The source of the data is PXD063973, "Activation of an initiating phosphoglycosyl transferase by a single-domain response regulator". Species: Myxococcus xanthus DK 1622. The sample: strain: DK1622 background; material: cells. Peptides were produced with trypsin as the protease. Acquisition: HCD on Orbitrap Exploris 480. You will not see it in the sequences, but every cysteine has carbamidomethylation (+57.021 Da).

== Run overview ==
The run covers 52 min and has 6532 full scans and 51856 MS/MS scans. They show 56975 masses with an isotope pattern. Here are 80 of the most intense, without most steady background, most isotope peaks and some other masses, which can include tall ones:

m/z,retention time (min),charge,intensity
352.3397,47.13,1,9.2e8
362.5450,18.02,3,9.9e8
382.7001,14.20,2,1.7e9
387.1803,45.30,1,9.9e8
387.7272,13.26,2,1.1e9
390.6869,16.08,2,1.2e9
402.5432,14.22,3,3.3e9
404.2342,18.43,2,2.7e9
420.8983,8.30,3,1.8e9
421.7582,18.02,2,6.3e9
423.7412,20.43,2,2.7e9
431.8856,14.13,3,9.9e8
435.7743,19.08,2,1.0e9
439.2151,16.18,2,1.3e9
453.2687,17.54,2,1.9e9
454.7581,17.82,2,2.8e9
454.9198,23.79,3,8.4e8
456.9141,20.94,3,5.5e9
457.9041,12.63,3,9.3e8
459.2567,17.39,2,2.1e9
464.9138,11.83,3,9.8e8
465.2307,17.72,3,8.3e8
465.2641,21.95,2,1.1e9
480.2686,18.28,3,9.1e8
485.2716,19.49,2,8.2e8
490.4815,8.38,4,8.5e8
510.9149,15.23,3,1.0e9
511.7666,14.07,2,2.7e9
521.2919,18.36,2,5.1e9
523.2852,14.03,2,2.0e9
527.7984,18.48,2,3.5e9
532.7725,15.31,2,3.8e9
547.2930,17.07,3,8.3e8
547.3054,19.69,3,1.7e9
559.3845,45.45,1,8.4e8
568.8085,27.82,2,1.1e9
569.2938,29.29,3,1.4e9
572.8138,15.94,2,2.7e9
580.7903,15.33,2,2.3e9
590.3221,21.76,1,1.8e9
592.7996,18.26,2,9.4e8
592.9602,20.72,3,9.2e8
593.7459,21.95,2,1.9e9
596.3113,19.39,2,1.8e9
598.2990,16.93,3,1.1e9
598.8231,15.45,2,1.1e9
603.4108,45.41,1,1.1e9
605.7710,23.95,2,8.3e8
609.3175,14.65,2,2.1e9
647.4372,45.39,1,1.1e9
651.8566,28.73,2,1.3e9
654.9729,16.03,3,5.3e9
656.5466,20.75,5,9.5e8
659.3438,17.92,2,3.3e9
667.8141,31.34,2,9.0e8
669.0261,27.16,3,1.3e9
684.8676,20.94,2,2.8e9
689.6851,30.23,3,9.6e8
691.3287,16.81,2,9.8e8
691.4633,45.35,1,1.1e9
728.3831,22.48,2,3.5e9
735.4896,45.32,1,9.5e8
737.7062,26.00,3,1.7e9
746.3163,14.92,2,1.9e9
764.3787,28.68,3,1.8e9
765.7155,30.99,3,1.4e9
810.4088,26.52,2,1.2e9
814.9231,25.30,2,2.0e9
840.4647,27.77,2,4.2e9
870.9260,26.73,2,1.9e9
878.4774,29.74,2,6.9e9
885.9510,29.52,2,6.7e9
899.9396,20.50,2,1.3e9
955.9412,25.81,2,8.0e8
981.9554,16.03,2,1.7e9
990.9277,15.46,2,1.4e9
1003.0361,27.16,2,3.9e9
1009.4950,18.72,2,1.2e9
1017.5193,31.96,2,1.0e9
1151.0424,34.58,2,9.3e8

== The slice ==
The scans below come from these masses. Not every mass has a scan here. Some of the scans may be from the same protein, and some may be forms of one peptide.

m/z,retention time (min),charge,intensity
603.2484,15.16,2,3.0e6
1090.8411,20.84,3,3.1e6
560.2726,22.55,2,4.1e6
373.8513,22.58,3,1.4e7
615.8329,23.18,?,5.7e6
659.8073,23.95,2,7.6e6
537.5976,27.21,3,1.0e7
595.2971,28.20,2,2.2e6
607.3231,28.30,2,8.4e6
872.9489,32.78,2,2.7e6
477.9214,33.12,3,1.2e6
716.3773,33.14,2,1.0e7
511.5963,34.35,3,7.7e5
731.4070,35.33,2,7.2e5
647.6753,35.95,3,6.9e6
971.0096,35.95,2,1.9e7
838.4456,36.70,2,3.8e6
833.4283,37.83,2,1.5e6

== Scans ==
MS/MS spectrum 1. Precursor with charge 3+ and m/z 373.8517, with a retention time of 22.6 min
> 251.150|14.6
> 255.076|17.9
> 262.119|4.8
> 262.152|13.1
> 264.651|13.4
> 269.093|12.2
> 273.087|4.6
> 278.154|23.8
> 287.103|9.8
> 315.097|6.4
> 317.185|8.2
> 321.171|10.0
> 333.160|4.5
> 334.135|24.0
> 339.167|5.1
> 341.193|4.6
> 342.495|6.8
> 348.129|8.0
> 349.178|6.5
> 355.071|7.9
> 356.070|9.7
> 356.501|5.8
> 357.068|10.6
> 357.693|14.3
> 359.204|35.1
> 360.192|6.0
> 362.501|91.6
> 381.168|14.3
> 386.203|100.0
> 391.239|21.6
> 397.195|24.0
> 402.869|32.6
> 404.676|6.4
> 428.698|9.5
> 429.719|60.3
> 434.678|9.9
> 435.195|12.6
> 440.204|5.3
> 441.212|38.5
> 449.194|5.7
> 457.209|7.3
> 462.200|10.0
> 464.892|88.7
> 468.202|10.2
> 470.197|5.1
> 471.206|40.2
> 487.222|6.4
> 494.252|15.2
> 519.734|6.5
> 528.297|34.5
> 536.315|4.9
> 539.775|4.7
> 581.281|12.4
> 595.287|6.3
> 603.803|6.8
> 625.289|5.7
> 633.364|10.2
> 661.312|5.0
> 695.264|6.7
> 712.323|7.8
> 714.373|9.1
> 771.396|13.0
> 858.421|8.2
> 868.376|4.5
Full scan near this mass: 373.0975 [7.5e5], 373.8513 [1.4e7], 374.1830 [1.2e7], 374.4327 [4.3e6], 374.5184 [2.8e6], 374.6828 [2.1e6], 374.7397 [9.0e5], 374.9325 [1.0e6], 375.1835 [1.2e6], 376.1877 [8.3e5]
Peak identities: 262.119 b2; 264.651 y4^2; 278.154 y2; 349.178 y5-NH3^2; 357.693 y5^2; 381.168 int GWH; 386.203 y6^2; 391.239 y3; 429.719 y7^2; 468.202 int SGWH; 487.222 b8^2; 494.252 y8-H2O^2; 528.297 y4; 714.373 y5; 771.396 y6; 858.421 y7
Possible identities:
#1 NFSGWHLMK, secure
Source protein: Oxidoreductase, aldo/keto reductase family (MXAN_7043, Q1CWR7)

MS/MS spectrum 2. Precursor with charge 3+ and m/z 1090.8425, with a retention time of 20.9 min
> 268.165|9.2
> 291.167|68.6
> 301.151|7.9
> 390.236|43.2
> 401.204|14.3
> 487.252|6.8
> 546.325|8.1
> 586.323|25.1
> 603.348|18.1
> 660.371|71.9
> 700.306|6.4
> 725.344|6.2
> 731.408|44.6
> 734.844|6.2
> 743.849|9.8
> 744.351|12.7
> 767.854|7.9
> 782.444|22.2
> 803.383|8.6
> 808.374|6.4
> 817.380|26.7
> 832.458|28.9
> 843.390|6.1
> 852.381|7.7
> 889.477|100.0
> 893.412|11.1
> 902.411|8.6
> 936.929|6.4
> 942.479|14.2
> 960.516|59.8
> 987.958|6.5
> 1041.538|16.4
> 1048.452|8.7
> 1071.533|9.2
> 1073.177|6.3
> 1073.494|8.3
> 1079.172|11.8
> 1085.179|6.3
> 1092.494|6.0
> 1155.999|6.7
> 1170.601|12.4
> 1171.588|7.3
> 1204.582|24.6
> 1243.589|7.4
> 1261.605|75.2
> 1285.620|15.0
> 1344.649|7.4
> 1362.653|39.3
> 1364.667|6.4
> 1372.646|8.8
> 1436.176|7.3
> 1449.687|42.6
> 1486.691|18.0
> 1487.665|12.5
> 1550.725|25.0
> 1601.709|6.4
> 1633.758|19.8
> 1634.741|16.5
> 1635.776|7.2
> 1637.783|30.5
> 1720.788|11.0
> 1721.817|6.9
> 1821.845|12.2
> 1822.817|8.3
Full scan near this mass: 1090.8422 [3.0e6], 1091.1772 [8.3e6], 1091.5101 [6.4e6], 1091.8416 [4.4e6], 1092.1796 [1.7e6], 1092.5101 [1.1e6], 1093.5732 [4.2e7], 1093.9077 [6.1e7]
Peak identities: 268.165 b3-H2O; 291.167 y3; 301.151 int DGK; 390.236 y4; 401.204 b4; 546.325 y6; 586.323 b6; 603.348 y7; 660.371 y8; 725.344 y17^2; 731.408 y9; 734.844 b14-H2O^2; 743.849 b14^2; 744.351 b14^2 13C; 782.444 b8; 808.374 b15-H2O^2; 817.380 b15^2; 832.458 y10; 852.381 b16-NH3^2; 889.477 y11; 902.411 b17-H2O^2; 942.479 b9; 960.516 y12; 1041.538 b10; 1085.179 parent-NH3^3; 1155.999 b22^2; 1204.582 y14; 1243.589 y15-H2O; 1261.605 y15; 1285.620 b12; 1344.649 y16-H2O; 1362.653 y16; 1372.646 b13; 1449.687 y17; 1486.691 b14; 1550.725 y18; 1633.758 b15; 1637.783 y19; 1720.788 b16; 1821.845 b17
Possible identities:
#1 VSVDGKPVCVEDSNFSTSTGDEAGTAGGGVVSGK, secure
Source protein: Uncharacterized protein (MXAN_0044, Q1DG96)

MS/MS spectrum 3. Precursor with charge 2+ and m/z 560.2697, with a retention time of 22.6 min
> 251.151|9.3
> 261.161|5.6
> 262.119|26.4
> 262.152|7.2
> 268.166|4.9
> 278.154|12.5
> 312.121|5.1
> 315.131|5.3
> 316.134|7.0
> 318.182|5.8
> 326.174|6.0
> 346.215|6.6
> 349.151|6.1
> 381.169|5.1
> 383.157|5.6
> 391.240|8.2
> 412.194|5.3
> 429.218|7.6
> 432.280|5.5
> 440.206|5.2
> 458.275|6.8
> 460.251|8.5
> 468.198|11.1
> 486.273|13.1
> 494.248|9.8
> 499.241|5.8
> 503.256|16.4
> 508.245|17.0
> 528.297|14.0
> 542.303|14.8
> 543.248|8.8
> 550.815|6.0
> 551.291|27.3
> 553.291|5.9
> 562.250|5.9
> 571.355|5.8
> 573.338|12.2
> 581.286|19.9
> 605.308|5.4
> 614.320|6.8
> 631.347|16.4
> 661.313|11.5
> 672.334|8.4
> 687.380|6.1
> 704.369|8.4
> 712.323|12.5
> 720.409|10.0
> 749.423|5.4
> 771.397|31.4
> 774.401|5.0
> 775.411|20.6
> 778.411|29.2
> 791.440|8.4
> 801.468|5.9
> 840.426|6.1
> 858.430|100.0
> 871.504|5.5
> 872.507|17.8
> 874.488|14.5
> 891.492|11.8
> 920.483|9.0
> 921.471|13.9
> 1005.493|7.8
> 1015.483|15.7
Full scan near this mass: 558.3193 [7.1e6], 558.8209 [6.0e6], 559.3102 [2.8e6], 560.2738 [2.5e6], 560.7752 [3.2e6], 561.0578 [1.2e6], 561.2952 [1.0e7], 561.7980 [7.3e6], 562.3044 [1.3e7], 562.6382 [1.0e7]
Same neutral mass as scan 1, at another charge and at about the same time. The peaks in common include scan 1's b2, y2, y3, y4, y6 and y7.
Peak identities: 262.119 b2; 278.154 y2; 349.151 b3; 381.169 int GWH; 391.240 y3; 468.198 int SGWH; 494.248 y8-H2O^2; 503.256 y8^2; 528.297 y4; 771.397 y6; 840.426 y7-H2O; 858.430 y7; 1005.493 y8
Possible identities:
#1 NFSGWHLMK, probable
Source protein: Oxidoreductase, aldo/keto reductase family (MXAN_7043, Q1CWR7)

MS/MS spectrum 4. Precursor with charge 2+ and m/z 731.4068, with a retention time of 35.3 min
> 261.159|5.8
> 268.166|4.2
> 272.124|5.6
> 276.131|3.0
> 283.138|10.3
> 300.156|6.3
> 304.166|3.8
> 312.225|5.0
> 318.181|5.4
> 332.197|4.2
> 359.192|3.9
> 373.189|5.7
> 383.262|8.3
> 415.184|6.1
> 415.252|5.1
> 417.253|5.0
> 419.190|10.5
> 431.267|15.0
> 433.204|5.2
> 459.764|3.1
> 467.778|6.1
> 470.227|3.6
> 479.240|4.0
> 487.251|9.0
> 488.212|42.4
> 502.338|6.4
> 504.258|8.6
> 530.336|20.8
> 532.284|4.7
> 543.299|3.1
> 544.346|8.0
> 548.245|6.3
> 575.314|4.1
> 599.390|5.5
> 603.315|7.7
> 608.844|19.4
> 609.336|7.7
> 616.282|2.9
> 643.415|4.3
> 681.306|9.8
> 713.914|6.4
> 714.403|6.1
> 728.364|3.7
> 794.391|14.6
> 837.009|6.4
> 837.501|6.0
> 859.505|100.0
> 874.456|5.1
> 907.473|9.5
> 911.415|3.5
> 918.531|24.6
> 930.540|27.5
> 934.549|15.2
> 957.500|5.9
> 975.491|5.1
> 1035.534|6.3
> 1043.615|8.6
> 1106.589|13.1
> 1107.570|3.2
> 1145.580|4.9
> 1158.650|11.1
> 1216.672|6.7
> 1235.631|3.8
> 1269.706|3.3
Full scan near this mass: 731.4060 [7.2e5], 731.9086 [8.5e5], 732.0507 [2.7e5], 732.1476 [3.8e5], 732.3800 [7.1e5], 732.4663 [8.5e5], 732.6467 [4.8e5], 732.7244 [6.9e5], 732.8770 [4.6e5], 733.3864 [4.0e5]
Peak identities: 272.124 int GVD; 300.156 int DLA; 304.166 b3; 419.190 b4; 502.338 y4; 532.284 b5; 599.390 y5; 603.315 b6; 859.505 y7; 930.540 y8; 1043.615 y9; 1158.650 y10; 1269.706 b12-H2O
Possible identities:
#1 FGVDLAPYPTLLR, secure
Source protein: Maleylacetoacetate isomerase (maiA, Q1CYQ1)
Looks chimeric with: TKEDLTSVTLAQIIFEEEK [z=3] - 359.192 b3; 681.306 y5; 794.391 y6; 874.456 b8; 907.473 y7; 1035.534 y8

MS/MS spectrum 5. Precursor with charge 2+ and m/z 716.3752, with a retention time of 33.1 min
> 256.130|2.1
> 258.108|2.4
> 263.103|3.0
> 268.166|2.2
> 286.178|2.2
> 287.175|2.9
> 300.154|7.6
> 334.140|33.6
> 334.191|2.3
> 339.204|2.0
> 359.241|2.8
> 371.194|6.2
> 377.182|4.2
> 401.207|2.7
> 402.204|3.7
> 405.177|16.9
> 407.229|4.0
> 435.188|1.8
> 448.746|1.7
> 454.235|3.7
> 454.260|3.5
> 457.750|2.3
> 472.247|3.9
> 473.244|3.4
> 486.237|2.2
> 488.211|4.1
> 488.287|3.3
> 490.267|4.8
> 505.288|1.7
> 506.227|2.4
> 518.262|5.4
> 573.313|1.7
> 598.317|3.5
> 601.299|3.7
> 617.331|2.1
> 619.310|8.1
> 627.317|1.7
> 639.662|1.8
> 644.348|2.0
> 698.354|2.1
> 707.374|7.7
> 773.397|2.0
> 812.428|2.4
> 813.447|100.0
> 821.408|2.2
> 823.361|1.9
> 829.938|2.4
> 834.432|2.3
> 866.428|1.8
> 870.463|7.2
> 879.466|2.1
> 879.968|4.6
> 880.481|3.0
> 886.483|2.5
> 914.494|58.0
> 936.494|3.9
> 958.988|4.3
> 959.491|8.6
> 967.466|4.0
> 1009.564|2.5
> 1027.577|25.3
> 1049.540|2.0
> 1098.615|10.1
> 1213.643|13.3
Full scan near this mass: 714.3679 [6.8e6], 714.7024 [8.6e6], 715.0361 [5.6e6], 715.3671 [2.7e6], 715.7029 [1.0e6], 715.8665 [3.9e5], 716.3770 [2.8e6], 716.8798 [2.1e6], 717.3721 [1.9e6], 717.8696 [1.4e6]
Peak identities: 263.103 int FD; 268.166 int ALT-H2O; 286.178 int ALT; 300.154 int DAL; 334.140 b3; 359.241 y3; 377.182 a4; 401.207 int DALT; 405.177 b4; 407.229 y7^2; 448.746 y8-H2O^2; 457.750 y8^2; 488.287 y4; 490.267 a5; 505.288 y9-H2O^2; 518.262 b5; 598.317 y11-H2O^2; 601.299 b6-H2O; 617.331 y5; 619.310 b6; 698.354 b7-H2O; 707.374 parent-H2O^2; 813.447 y7; 914.494 y8; 1009.564 y9-H2O; 1027.577 y9; 1098.615 y10; 1213.643 y11
Possible identities:
#1 AFDALTPVEEALR, secure
Source protein: Oxidoreductase, aldo/keto reductase family (MXAN_7043, Q1CWR7)

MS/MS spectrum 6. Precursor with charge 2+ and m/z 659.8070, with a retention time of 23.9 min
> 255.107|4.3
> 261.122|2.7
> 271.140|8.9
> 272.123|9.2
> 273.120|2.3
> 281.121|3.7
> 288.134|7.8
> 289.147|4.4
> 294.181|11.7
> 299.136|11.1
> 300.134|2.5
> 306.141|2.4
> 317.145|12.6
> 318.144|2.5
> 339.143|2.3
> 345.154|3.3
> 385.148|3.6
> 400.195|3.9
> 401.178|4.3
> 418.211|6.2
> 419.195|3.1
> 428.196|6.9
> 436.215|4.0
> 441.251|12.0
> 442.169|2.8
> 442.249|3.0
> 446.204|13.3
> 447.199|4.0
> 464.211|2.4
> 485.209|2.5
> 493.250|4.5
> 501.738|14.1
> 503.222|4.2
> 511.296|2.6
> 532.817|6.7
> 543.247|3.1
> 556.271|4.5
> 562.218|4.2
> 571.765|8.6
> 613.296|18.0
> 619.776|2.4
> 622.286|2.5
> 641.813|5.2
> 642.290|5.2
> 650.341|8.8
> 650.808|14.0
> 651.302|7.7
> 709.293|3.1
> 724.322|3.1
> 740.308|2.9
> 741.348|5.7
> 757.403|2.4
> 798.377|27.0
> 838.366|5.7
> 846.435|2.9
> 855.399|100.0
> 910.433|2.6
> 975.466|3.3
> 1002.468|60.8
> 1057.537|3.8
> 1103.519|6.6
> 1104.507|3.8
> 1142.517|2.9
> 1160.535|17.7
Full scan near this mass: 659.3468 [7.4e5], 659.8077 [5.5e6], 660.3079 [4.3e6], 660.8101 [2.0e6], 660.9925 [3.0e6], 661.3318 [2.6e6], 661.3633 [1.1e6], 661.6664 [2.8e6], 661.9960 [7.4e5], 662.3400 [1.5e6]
Peak identities: 289.147 a4; 294.181 y2; 299.136 b4-H2O; 317.145 b4; 419.195 y8-H2O^2; 436.215 a5; 441.251 y3; 446.204 b5-H2O; 464.211 b5; 501.738 y9^2; 503.222 b6-H2O; 543.247 y10-H2O^2; 556.271 y4; 571.765 y11-H2O^2; 613.296 y5; 622.286 y12-H2O^2; 650.808 parent-H2O^2; 724.322 y6-NH3; 741.348 y6; 798.377 y7; 838.366 y8-NH3; 855.399 y8; 1002.468 y9; 1103.519 y10; 1142.517 y11-H2O; 1160.535 y11
Possible identities:
#1 GTGTFGGQGDFFK, secure
Source protein: Oxidoreductase, aldo/keto reductase family (MXAN_7043, Q1CWR7)

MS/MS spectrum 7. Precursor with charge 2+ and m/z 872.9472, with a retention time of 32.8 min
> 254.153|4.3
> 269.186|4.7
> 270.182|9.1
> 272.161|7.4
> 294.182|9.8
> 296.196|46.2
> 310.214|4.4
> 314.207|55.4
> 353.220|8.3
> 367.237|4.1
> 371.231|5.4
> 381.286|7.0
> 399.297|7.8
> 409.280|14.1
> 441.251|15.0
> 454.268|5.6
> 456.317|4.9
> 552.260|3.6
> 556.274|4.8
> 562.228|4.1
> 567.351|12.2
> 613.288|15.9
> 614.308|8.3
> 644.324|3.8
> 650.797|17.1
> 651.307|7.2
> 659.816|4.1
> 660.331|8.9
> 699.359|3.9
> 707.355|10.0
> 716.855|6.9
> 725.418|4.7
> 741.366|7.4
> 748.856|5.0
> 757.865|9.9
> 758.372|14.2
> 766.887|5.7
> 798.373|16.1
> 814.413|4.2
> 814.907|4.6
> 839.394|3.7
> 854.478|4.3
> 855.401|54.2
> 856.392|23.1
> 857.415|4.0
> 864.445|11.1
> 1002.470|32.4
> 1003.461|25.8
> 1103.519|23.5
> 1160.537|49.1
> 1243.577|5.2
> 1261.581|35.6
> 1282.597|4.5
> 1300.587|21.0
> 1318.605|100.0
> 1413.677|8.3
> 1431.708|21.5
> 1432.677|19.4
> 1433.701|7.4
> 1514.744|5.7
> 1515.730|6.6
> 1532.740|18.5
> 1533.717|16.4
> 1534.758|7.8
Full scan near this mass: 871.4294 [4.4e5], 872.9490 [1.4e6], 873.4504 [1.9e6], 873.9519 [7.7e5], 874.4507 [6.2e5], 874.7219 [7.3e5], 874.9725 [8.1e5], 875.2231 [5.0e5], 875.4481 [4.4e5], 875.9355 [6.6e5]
Relative to scan 6, this peptide measures about 426.28 Da heavier. The peaks in common include that scan's y3, y4, y5, y7, y8, y9, y10 and y11.
Peak identities: 254.153 int TLG-H2O; 272.161 int TLG; 294.182 y2; 296.196 b3-H2O; 314.207 b3; 409.280 b4-H2O; 441.251 y3; 552.260 y10^2; 556.274 y4; 567.351 b6-H2O; 613.288 y5; 650.797 y13-H2O^2; 659.816 y13^2; 707.355 y14-H2O^2; 725.418 b8-H2O; 741.366 y6; 757.865 y15-H2O^2; 758.372 y15-NH3^2; 766.887 y15^2; 798.373 y7; 814.413 y16-H2O^2; 814.907 y16-NH3^2; 855.401 y8; 864.445 parent-NH3^2; 1002.470 y9; 1103.519 y10; 1160.537 y11; 1243.577 y12-H2O; 1261.581 y12; 1300.587 y13-H2O; 1318.605 y13; 1413.677 y14-H2O; 1431.708 y14; 1433.701 b15-H2O; 1514.744 y15-H2O; 1515.730 y15-NH3; 1532.740 y15
Possible identities:
#1 VLTLGTGTFGGQGDFFK, secure
Source protein: Oxidoreductase, aldo/keto reductase family (MXAN_7043, Q1CWR7)

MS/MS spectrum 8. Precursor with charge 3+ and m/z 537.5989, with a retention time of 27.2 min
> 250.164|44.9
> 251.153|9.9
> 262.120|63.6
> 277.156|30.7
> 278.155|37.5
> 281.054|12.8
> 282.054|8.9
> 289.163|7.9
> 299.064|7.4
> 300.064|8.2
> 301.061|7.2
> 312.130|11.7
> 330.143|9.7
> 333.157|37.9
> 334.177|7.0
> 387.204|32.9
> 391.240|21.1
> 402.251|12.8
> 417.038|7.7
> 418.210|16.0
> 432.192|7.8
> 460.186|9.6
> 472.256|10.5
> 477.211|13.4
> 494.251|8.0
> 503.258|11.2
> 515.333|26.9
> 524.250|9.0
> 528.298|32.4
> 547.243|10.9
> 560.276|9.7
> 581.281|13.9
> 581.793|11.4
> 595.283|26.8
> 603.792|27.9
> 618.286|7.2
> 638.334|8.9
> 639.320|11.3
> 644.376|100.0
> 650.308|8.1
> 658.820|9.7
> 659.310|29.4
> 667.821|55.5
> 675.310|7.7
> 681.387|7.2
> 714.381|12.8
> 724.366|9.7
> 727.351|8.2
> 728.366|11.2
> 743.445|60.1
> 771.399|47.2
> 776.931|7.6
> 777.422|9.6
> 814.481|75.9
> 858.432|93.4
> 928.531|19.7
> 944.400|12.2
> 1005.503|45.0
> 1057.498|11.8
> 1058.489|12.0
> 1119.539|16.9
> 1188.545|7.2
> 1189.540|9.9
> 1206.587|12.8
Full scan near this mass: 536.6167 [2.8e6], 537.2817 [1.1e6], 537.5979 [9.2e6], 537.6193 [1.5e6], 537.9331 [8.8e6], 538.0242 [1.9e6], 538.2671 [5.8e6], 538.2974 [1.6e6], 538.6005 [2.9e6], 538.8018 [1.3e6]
Compared with scan 1, this peptide measures about 491.24 Da heavier. Shared peaks include scan 1's y2, y3, y4, y5, y6 and y7.
Peak identities: 251.153 int HL; 262.120 int NF; 277.156 b2; 278.155 y2; 330.143 int GASN; 334.177 b3; 387.204 b4-H2O; 391.240 y3; 494.251 y8-H2O^2; 503.258 y8^2; 528.298 y4; 560.276 y9^2; 595.283 y10-NH3^2; 603.792 y10^2; 658.820 y12-H2O^2; 659.310 y12-NH3^2; 667.821 y12^2; 714.381 y5; 724.366 y13^2; 771.399 y6; 858.432 y7; 1005.503 y8; 1119.539 y9; 1189.540 y10-NH3; 1206.587 y10
Possible identities:
#1 YIGASNFSGWHLMK, secure
Source protein: Oxidoreductase, aldo/keto reductase family (MXAN_7043, Q1CWR7)

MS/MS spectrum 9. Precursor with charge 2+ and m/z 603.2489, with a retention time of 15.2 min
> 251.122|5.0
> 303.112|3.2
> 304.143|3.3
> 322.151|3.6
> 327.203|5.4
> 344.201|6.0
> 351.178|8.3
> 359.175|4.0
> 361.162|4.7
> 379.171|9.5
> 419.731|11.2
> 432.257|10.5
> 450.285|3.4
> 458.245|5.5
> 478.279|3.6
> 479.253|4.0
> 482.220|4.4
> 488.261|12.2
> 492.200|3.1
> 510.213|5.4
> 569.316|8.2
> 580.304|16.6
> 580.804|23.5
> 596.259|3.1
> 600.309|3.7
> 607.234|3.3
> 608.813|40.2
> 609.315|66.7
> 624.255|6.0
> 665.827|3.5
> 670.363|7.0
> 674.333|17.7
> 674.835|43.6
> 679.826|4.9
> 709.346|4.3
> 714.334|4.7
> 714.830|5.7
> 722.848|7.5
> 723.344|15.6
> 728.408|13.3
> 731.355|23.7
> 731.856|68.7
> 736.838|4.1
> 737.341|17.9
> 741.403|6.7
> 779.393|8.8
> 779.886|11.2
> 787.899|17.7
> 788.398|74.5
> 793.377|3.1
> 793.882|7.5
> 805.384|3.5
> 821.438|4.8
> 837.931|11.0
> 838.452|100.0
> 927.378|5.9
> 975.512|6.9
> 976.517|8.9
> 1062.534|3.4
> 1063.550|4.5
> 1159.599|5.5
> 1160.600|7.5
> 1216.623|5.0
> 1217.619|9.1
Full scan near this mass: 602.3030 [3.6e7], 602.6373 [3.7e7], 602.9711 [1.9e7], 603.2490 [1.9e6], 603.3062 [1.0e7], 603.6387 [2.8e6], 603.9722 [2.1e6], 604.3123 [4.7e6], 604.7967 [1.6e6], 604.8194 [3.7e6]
Peak identities: 251.122 a2; 927.378 y8
Possible identities:
#1 MFDSADNYSR, uncertain
Source protein: Oxidoreductase, aldo/keto reductase family (MXAN_7043, Q1CWR7), if the peptide is right

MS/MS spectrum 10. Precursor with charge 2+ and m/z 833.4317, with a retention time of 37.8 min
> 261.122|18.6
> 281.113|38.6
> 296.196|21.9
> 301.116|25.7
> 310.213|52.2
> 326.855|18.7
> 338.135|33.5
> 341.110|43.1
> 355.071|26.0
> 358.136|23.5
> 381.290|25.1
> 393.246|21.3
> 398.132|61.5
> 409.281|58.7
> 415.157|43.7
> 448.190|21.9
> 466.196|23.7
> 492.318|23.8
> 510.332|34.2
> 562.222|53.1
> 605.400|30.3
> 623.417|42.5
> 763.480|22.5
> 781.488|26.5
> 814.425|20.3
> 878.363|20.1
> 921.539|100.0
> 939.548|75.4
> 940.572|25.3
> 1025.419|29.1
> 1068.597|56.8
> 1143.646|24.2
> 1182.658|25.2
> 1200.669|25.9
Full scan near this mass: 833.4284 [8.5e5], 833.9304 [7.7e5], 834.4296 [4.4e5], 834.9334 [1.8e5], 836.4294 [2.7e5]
Peak identities: 281.113 y2; 296.196 b3; 301.116 int QGD; 310.213 int PVL; 338.135 y3; 358.136 int GQGD; 381.290 a4; 409.281 b4; 448.190 y4-H2O; 466.196 y4; 492.318 b5-H2O; 510.332 b5; 562.222 y6-H2O; 605.400 b6-H2O; 623.417 b6; 763.480 b8-H2O; 781.488 b8; 921.539 b10-H2O; 939.548 b10; 1025.419 y11-H2O; 1068.597 b11-H2O; 1143.646 b12; 1182.658 b13-H2O; 1200.669 b13
Possible identities:
#1 VPVLTLGTGTFGGQGDF, secure
Source protein: Oxidoreductase, aldo/keto reductase family (MXAN_7043, Q1CWR7)

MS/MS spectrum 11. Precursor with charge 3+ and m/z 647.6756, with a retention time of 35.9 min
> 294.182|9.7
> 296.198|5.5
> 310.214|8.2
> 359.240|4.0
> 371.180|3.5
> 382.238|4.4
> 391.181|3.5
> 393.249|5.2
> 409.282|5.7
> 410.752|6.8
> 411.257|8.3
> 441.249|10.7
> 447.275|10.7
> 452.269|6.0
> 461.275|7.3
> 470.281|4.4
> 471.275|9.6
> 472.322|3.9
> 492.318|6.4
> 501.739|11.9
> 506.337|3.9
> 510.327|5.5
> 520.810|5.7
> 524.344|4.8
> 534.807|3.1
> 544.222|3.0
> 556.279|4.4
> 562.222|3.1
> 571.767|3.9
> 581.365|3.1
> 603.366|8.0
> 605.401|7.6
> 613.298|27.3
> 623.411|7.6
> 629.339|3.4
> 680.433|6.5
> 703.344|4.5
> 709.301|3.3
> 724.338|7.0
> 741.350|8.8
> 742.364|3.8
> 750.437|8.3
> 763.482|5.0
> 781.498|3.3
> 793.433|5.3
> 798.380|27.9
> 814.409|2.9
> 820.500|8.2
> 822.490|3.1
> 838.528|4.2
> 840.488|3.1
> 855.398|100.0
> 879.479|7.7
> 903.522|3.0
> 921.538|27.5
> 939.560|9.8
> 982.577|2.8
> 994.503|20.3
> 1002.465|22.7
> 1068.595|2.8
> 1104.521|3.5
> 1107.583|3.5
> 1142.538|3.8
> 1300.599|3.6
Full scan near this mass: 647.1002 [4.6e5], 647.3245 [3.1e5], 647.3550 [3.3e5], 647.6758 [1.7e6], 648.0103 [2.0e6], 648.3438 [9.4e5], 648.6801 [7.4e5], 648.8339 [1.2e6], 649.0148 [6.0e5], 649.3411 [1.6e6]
Relative to scan 7, this peptide measures about 196.13 Da heavier. The peaks in common include scan 7's y2, y3, y4, y5, y6, y7, y8 and y9. Moved by the same mass: scan 7's b3 to 510.327 (b5 here).
Peak identities: 294.182 y2; 296.198 b3; 310.214 int PVL; 371.180 y6^2; 391.181 y7-NH3^2; 409.282 b4; 411.257 int PVLT; 441.249 y3; 492.318 b5-H2O; 501.739 y9^2; 510.327 b5; 524.344 int PVLTL; 556.279 y4; 571.767 y11-H2O^2; 581.365 int PVLTLG; 605.401 b6-H2O; 613.298 y5; 623.411 b6; 680.433 b7; 724.338 y6-NH3; 741.350 y6; 763.482 b8-H2O; 798.380 y7; 814.409 y16-H2O^2; 820.500 b9-H2O; 855.398 y8; 921.538 b10-H2O; 939.560 b10; 1002.465 y9; 1068.595 b11-H2O; 1142.538 y11-H2O; 1300.599 y13-H2O
Possible identities:
#1 VPVLTLGTGTFGGQGDFFK, secure
Source protein: Oxidoreductase, aldo/keto reductase family (MXAN_7043, Q1CWR7)

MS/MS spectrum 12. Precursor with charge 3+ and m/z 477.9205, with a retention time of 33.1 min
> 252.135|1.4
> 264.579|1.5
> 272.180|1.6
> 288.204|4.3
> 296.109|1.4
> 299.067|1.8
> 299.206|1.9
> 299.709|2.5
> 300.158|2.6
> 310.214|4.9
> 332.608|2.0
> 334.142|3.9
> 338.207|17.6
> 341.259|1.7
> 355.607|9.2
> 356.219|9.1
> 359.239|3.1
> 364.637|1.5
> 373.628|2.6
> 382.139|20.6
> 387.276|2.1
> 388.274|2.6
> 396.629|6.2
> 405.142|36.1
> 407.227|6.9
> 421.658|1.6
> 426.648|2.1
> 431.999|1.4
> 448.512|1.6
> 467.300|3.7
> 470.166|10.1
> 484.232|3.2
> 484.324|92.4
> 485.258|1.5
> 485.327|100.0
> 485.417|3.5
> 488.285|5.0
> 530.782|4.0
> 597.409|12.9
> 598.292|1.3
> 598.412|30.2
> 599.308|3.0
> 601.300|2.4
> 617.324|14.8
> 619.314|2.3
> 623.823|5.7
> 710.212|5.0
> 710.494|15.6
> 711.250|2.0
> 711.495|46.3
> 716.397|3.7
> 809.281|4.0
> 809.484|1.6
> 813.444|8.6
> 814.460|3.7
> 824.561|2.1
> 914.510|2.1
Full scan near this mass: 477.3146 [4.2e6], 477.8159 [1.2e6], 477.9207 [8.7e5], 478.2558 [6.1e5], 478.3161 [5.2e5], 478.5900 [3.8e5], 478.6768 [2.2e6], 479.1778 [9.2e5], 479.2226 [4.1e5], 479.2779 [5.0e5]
Same neutral mass as scan 5, at another charge and at about the same time. The peaks in common include that scan's b3, b6, y3, y4, y5, y7, y7^2 and y8.
Peak identities: 288.204 y2; 300.158 y5-H2O^2; 334.142 b3; 359.239 y3; 407.227 y7^2; 488.285 y4; 599.308 y5-H2O; 601.300 b6-H2O; 617.324 y5; 619.314 b6; 716.397 y6; 813.444 y7; 914.510 y8
Possible identities:
#1 AFDALTPVEEALR, probable
Source protein: Oxidoreductase, aldo/keto reductase family (MXAN_7043, Q1CWR7)

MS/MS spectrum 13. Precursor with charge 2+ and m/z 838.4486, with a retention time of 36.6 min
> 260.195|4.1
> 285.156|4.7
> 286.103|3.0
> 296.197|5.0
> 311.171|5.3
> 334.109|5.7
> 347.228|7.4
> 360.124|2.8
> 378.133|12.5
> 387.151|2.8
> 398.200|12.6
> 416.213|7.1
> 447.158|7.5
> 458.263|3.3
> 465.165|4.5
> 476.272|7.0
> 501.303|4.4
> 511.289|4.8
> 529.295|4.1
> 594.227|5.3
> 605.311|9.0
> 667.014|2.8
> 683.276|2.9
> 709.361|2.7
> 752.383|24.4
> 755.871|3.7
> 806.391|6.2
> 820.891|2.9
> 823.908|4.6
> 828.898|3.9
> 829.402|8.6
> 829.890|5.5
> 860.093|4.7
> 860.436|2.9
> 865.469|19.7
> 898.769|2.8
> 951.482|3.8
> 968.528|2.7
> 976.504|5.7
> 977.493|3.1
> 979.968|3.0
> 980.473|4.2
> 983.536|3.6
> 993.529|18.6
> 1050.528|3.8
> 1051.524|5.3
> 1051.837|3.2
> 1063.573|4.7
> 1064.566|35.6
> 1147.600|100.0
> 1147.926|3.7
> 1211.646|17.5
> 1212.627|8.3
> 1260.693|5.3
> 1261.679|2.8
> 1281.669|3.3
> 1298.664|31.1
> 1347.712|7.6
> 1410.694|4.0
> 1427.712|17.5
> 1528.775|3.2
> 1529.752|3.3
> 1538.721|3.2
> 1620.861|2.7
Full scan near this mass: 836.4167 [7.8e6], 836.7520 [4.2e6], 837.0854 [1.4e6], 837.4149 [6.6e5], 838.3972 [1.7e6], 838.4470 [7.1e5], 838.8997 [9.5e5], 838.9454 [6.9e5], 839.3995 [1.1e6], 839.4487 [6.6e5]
Peak identities: 311.171 b3-H2O; 398.200 b4-H2O; 416.213 b4; 501.303 a5; 511.289 b5-H2O; 529.295 b5; 709.361 y5; 951.482 y7; 1050.528 y8; 1147.600 y9; 1260.693 y10; 1347.712 y11
Possible identities:
#1 LSQSLPVLEYLEER, probable
Source protein: Maleylacetoacetate isomerase (maiA, Q1CYQ1)
Looks chimeric with: M(+15.99)TESFAQLFEESLK [z=2] - 260.195 y2; 347.228 y3; 378.133 b3; 465.165 b4; 476.272 y4; 605.311 y5; 752.383 y6; 865.469 y7; 993.529 y8; 1064.566 y9; 1298.664 y11; 1427.712 y12

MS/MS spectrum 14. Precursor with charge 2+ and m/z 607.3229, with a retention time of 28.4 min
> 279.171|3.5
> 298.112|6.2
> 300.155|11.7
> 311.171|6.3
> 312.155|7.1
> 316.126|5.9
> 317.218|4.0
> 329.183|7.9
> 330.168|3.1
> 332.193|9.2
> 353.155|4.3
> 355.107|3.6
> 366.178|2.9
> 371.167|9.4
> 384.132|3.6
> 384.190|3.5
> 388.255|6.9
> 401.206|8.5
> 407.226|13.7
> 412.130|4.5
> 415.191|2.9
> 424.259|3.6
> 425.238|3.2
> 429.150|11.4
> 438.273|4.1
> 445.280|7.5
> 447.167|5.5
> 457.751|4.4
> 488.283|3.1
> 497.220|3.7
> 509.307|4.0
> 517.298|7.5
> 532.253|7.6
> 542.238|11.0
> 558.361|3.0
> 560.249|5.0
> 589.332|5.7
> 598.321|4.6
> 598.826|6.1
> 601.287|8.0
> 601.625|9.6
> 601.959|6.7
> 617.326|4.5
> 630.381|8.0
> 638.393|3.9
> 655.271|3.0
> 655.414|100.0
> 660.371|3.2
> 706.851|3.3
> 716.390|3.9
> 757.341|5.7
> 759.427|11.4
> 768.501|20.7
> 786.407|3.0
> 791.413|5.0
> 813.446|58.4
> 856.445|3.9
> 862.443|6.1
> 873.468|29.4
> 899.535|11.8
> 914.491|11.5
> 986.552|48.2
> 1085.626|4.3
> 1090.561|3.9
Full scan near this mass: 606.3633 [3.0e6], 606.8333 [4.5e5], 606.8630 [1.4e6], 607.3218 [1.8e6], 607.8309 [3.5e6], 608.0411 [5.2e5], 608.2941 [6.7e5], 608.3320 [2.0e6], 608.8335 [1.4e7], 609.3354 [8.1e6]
Relative to scan 5, the neutral mass is about 218.10 Da lighter. Recurring here: that scan's y4, y5, y7, y7^2, y8 and y8^2. Moved by the same mass: scan 5's b5 to 300.155 (b3 here), b6 to 401.206 (b4 here).
Peak identities: 300.155 b3; 401.206 b4; 407.226 y7^2; 457.751 y8^2; 488.283 y4; 598.321 parent-H2O^2; 598.826 parent-H2O^2 13C; 617.326 y5; 716.390 y6; 813.446 y7; 914.491 y8
Possible identities:
#1 DALTPVEEALR, secure
Source protein: Oxidoreductase, aldo/keto reductase family (MXAN_7043, Q1CWR7)

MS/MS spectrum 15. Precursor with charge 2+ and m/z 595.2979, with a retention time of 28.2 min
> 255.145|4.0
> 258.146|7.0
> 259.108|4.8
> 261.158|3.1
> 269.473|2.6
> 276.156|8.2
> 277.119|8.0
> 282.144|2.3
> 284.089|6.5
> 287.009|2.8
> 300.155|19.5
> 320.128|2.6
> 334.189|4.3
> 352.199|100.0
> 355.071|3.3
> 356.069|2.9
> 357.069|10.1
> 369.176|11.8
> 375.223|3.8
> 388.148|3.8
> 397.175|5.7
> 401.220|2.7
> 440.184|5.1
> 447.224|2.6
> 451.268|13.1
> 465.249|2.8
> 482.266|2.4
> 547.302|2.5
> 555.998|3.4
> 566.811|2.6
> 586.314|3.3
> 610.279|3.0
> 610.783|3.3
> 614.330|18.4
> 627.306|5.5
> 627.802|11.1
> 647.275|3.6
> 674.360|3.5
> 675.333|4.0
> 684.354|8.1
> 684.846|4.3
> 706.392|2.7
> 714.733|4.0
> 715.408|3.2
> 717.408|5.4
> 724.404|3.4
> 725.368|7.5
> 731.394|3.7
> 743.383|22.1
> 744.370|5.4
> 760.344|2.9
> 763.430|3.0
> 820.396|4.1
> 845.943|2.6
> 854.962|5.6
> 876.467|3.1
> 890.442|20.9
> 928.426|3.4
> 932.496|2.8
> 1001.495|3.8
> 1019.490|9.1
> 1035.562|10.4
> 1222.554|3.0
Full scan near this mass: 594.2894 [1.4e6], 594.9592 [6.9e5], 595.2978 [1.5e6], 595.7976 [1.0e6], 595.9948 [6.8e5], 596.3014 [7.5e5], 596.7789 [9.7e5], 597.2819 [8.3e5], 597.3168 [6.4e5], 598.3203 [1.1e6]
Peak identities: 255.145 y2; 259.108 int EF-H2O; 277.119 int EF; 282.144 b3-H2O; 300.155 b3; 334.189 y3-H2O; 352.199 y3; 440.184 int FEY; 447.224 b4; 451.268 y4; 614.330 y5; 725.368 y6-H2O; 743.383 y6; 820.396 b7-H2O; 890.442 y7; 1019.490 y8
Possible identities:
#1 GLEFEYVPVH, secure
Source protein: Maleylacetoacetate isomerase (maiA, Q1CYQ1)

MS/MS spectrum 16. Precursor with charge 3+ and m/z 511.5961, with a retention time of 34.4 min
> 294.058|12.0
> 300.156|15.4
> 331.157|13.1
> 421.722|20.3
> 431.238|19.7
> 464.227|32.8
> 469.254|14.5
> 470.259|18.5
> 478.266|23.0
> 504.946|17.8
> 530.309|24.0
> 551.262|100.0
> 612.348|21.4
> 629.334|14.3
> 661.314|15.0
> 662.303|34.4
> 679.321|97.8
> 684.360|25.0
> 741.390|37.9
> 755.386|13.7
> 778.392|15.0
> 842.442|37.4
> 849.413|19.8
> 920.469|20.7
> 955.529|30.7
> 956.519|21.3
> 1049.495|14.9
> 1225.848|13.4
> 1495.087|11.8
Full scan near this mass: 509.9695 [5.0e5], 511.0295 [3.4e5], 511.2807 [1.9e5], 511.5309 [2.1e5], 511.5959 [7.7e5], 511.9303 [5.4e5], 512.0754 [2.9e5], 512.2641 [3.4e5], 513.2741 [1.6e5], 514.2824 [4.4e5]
Peak identities: 300.156 b3; 331.157 y6-H2O^2; 464.227 y4; 551.262 y5; 661.314 y6-H2O; 662.303 y6-NH3; 679.321 y6; 684.360 b7; 755.386 b8; 778.392 y7; 849.413 y8; 920.469 y9; 1049.495 y10
Possible identities:
#1 GLEALEAAVQSTMGR, secure
Source protein: Maleylacetoacetate isomerase (maiA, Q1CYQ1)

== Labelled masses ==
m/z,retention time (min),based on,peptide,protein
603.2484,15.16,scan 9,MFDSADNYSR (only a guess),"Oxidoreductase, aldo/keto reductase family (Q1CWR7), if the peptide is right"
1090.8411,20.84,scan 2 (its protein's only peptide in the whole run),VSVDGKPVCVEDSNFSTSTGDEAGTAGGGVVSGK,Uncharacterized protein (Q1DG96) (rests on one peptide)
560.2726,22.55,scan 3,NFSGWHLMK,"Oxidoreductase, aldo/keto reductase family (Q1CWR7)"
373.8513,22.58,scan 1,NFSGWHLMK,"Oxidoreductase, aldo/keto reductase family (Q1CWR7)"
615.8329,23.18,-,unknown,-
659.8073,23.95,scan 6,GTGTFGGQGDFFK,"Oxidoreductase, aldo/keto reductase family (Q1CWR7)"
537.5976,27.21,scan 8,YIGASNFSGWHLMK,"Oxidoreductase, aldo/keto reductase family (Q1CWR7)"
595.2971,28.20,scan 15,GLEFEYVPVH,maiA
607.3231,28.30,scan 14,DALTPVEEALR,"Oxidoreductase, aldo/keto reductase family (Q1CWR7)"
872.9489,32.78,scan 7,VLTLGTGTFGGQGDFFK,"Oxidoreductase, aldo/keto reductase family (Q1CWR7)"
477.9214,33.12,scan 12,AFDALTPVEEALR,"Oxidoreductase, aldo/keto reductase family (Q1CWR7)"
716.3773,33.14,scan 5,AFDALTPVEEALR,"Oxidoreductase, aldo/keto reductase family (Q1CWR7)"
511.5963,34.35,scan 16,GLEALEAAVQSTMGR,maiA
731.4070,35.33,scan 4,FGVDLAPYPTLLR,maiA
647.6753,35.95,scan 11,VPVLTLGTGTFGGQGDFFK,"Oxidoreductase, aldo/keto reductase family (Q1CWR7)"
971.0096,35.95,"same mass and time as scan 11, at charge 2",VPVLTLGTGTFGGQGDFFK,"Oxidoreductase, aldo/keto reductase family (Q1CWR7)"
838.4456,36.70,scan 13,LSQSLPVLEYLEER,maiA
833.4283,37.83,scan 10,VPVLTLGTGTFGGQGDF,"Oxidoreductase, aldo/keto reductase family (Q1CWR7)"

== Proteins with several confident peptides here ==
- Scans 1, 3, 5, 6, 7, 8, 10, 11, 12 and 14: 8 peptides of Oxidoreductase, aldo/keto reductase family (MXAN_7043, Q1CWR7). These scans cover residues 15-33, 131-143 and 156-169 of its 348 residues. Scan 9 may belong here too.
- Scans 4, 13, 15 and 16: 4 peptides of Maleylacetoacetate isomerase (maiA, Q1CYQ1). These scans cover residues 26-35, 72-85, 144-158 and 182-194 of its 219 residues.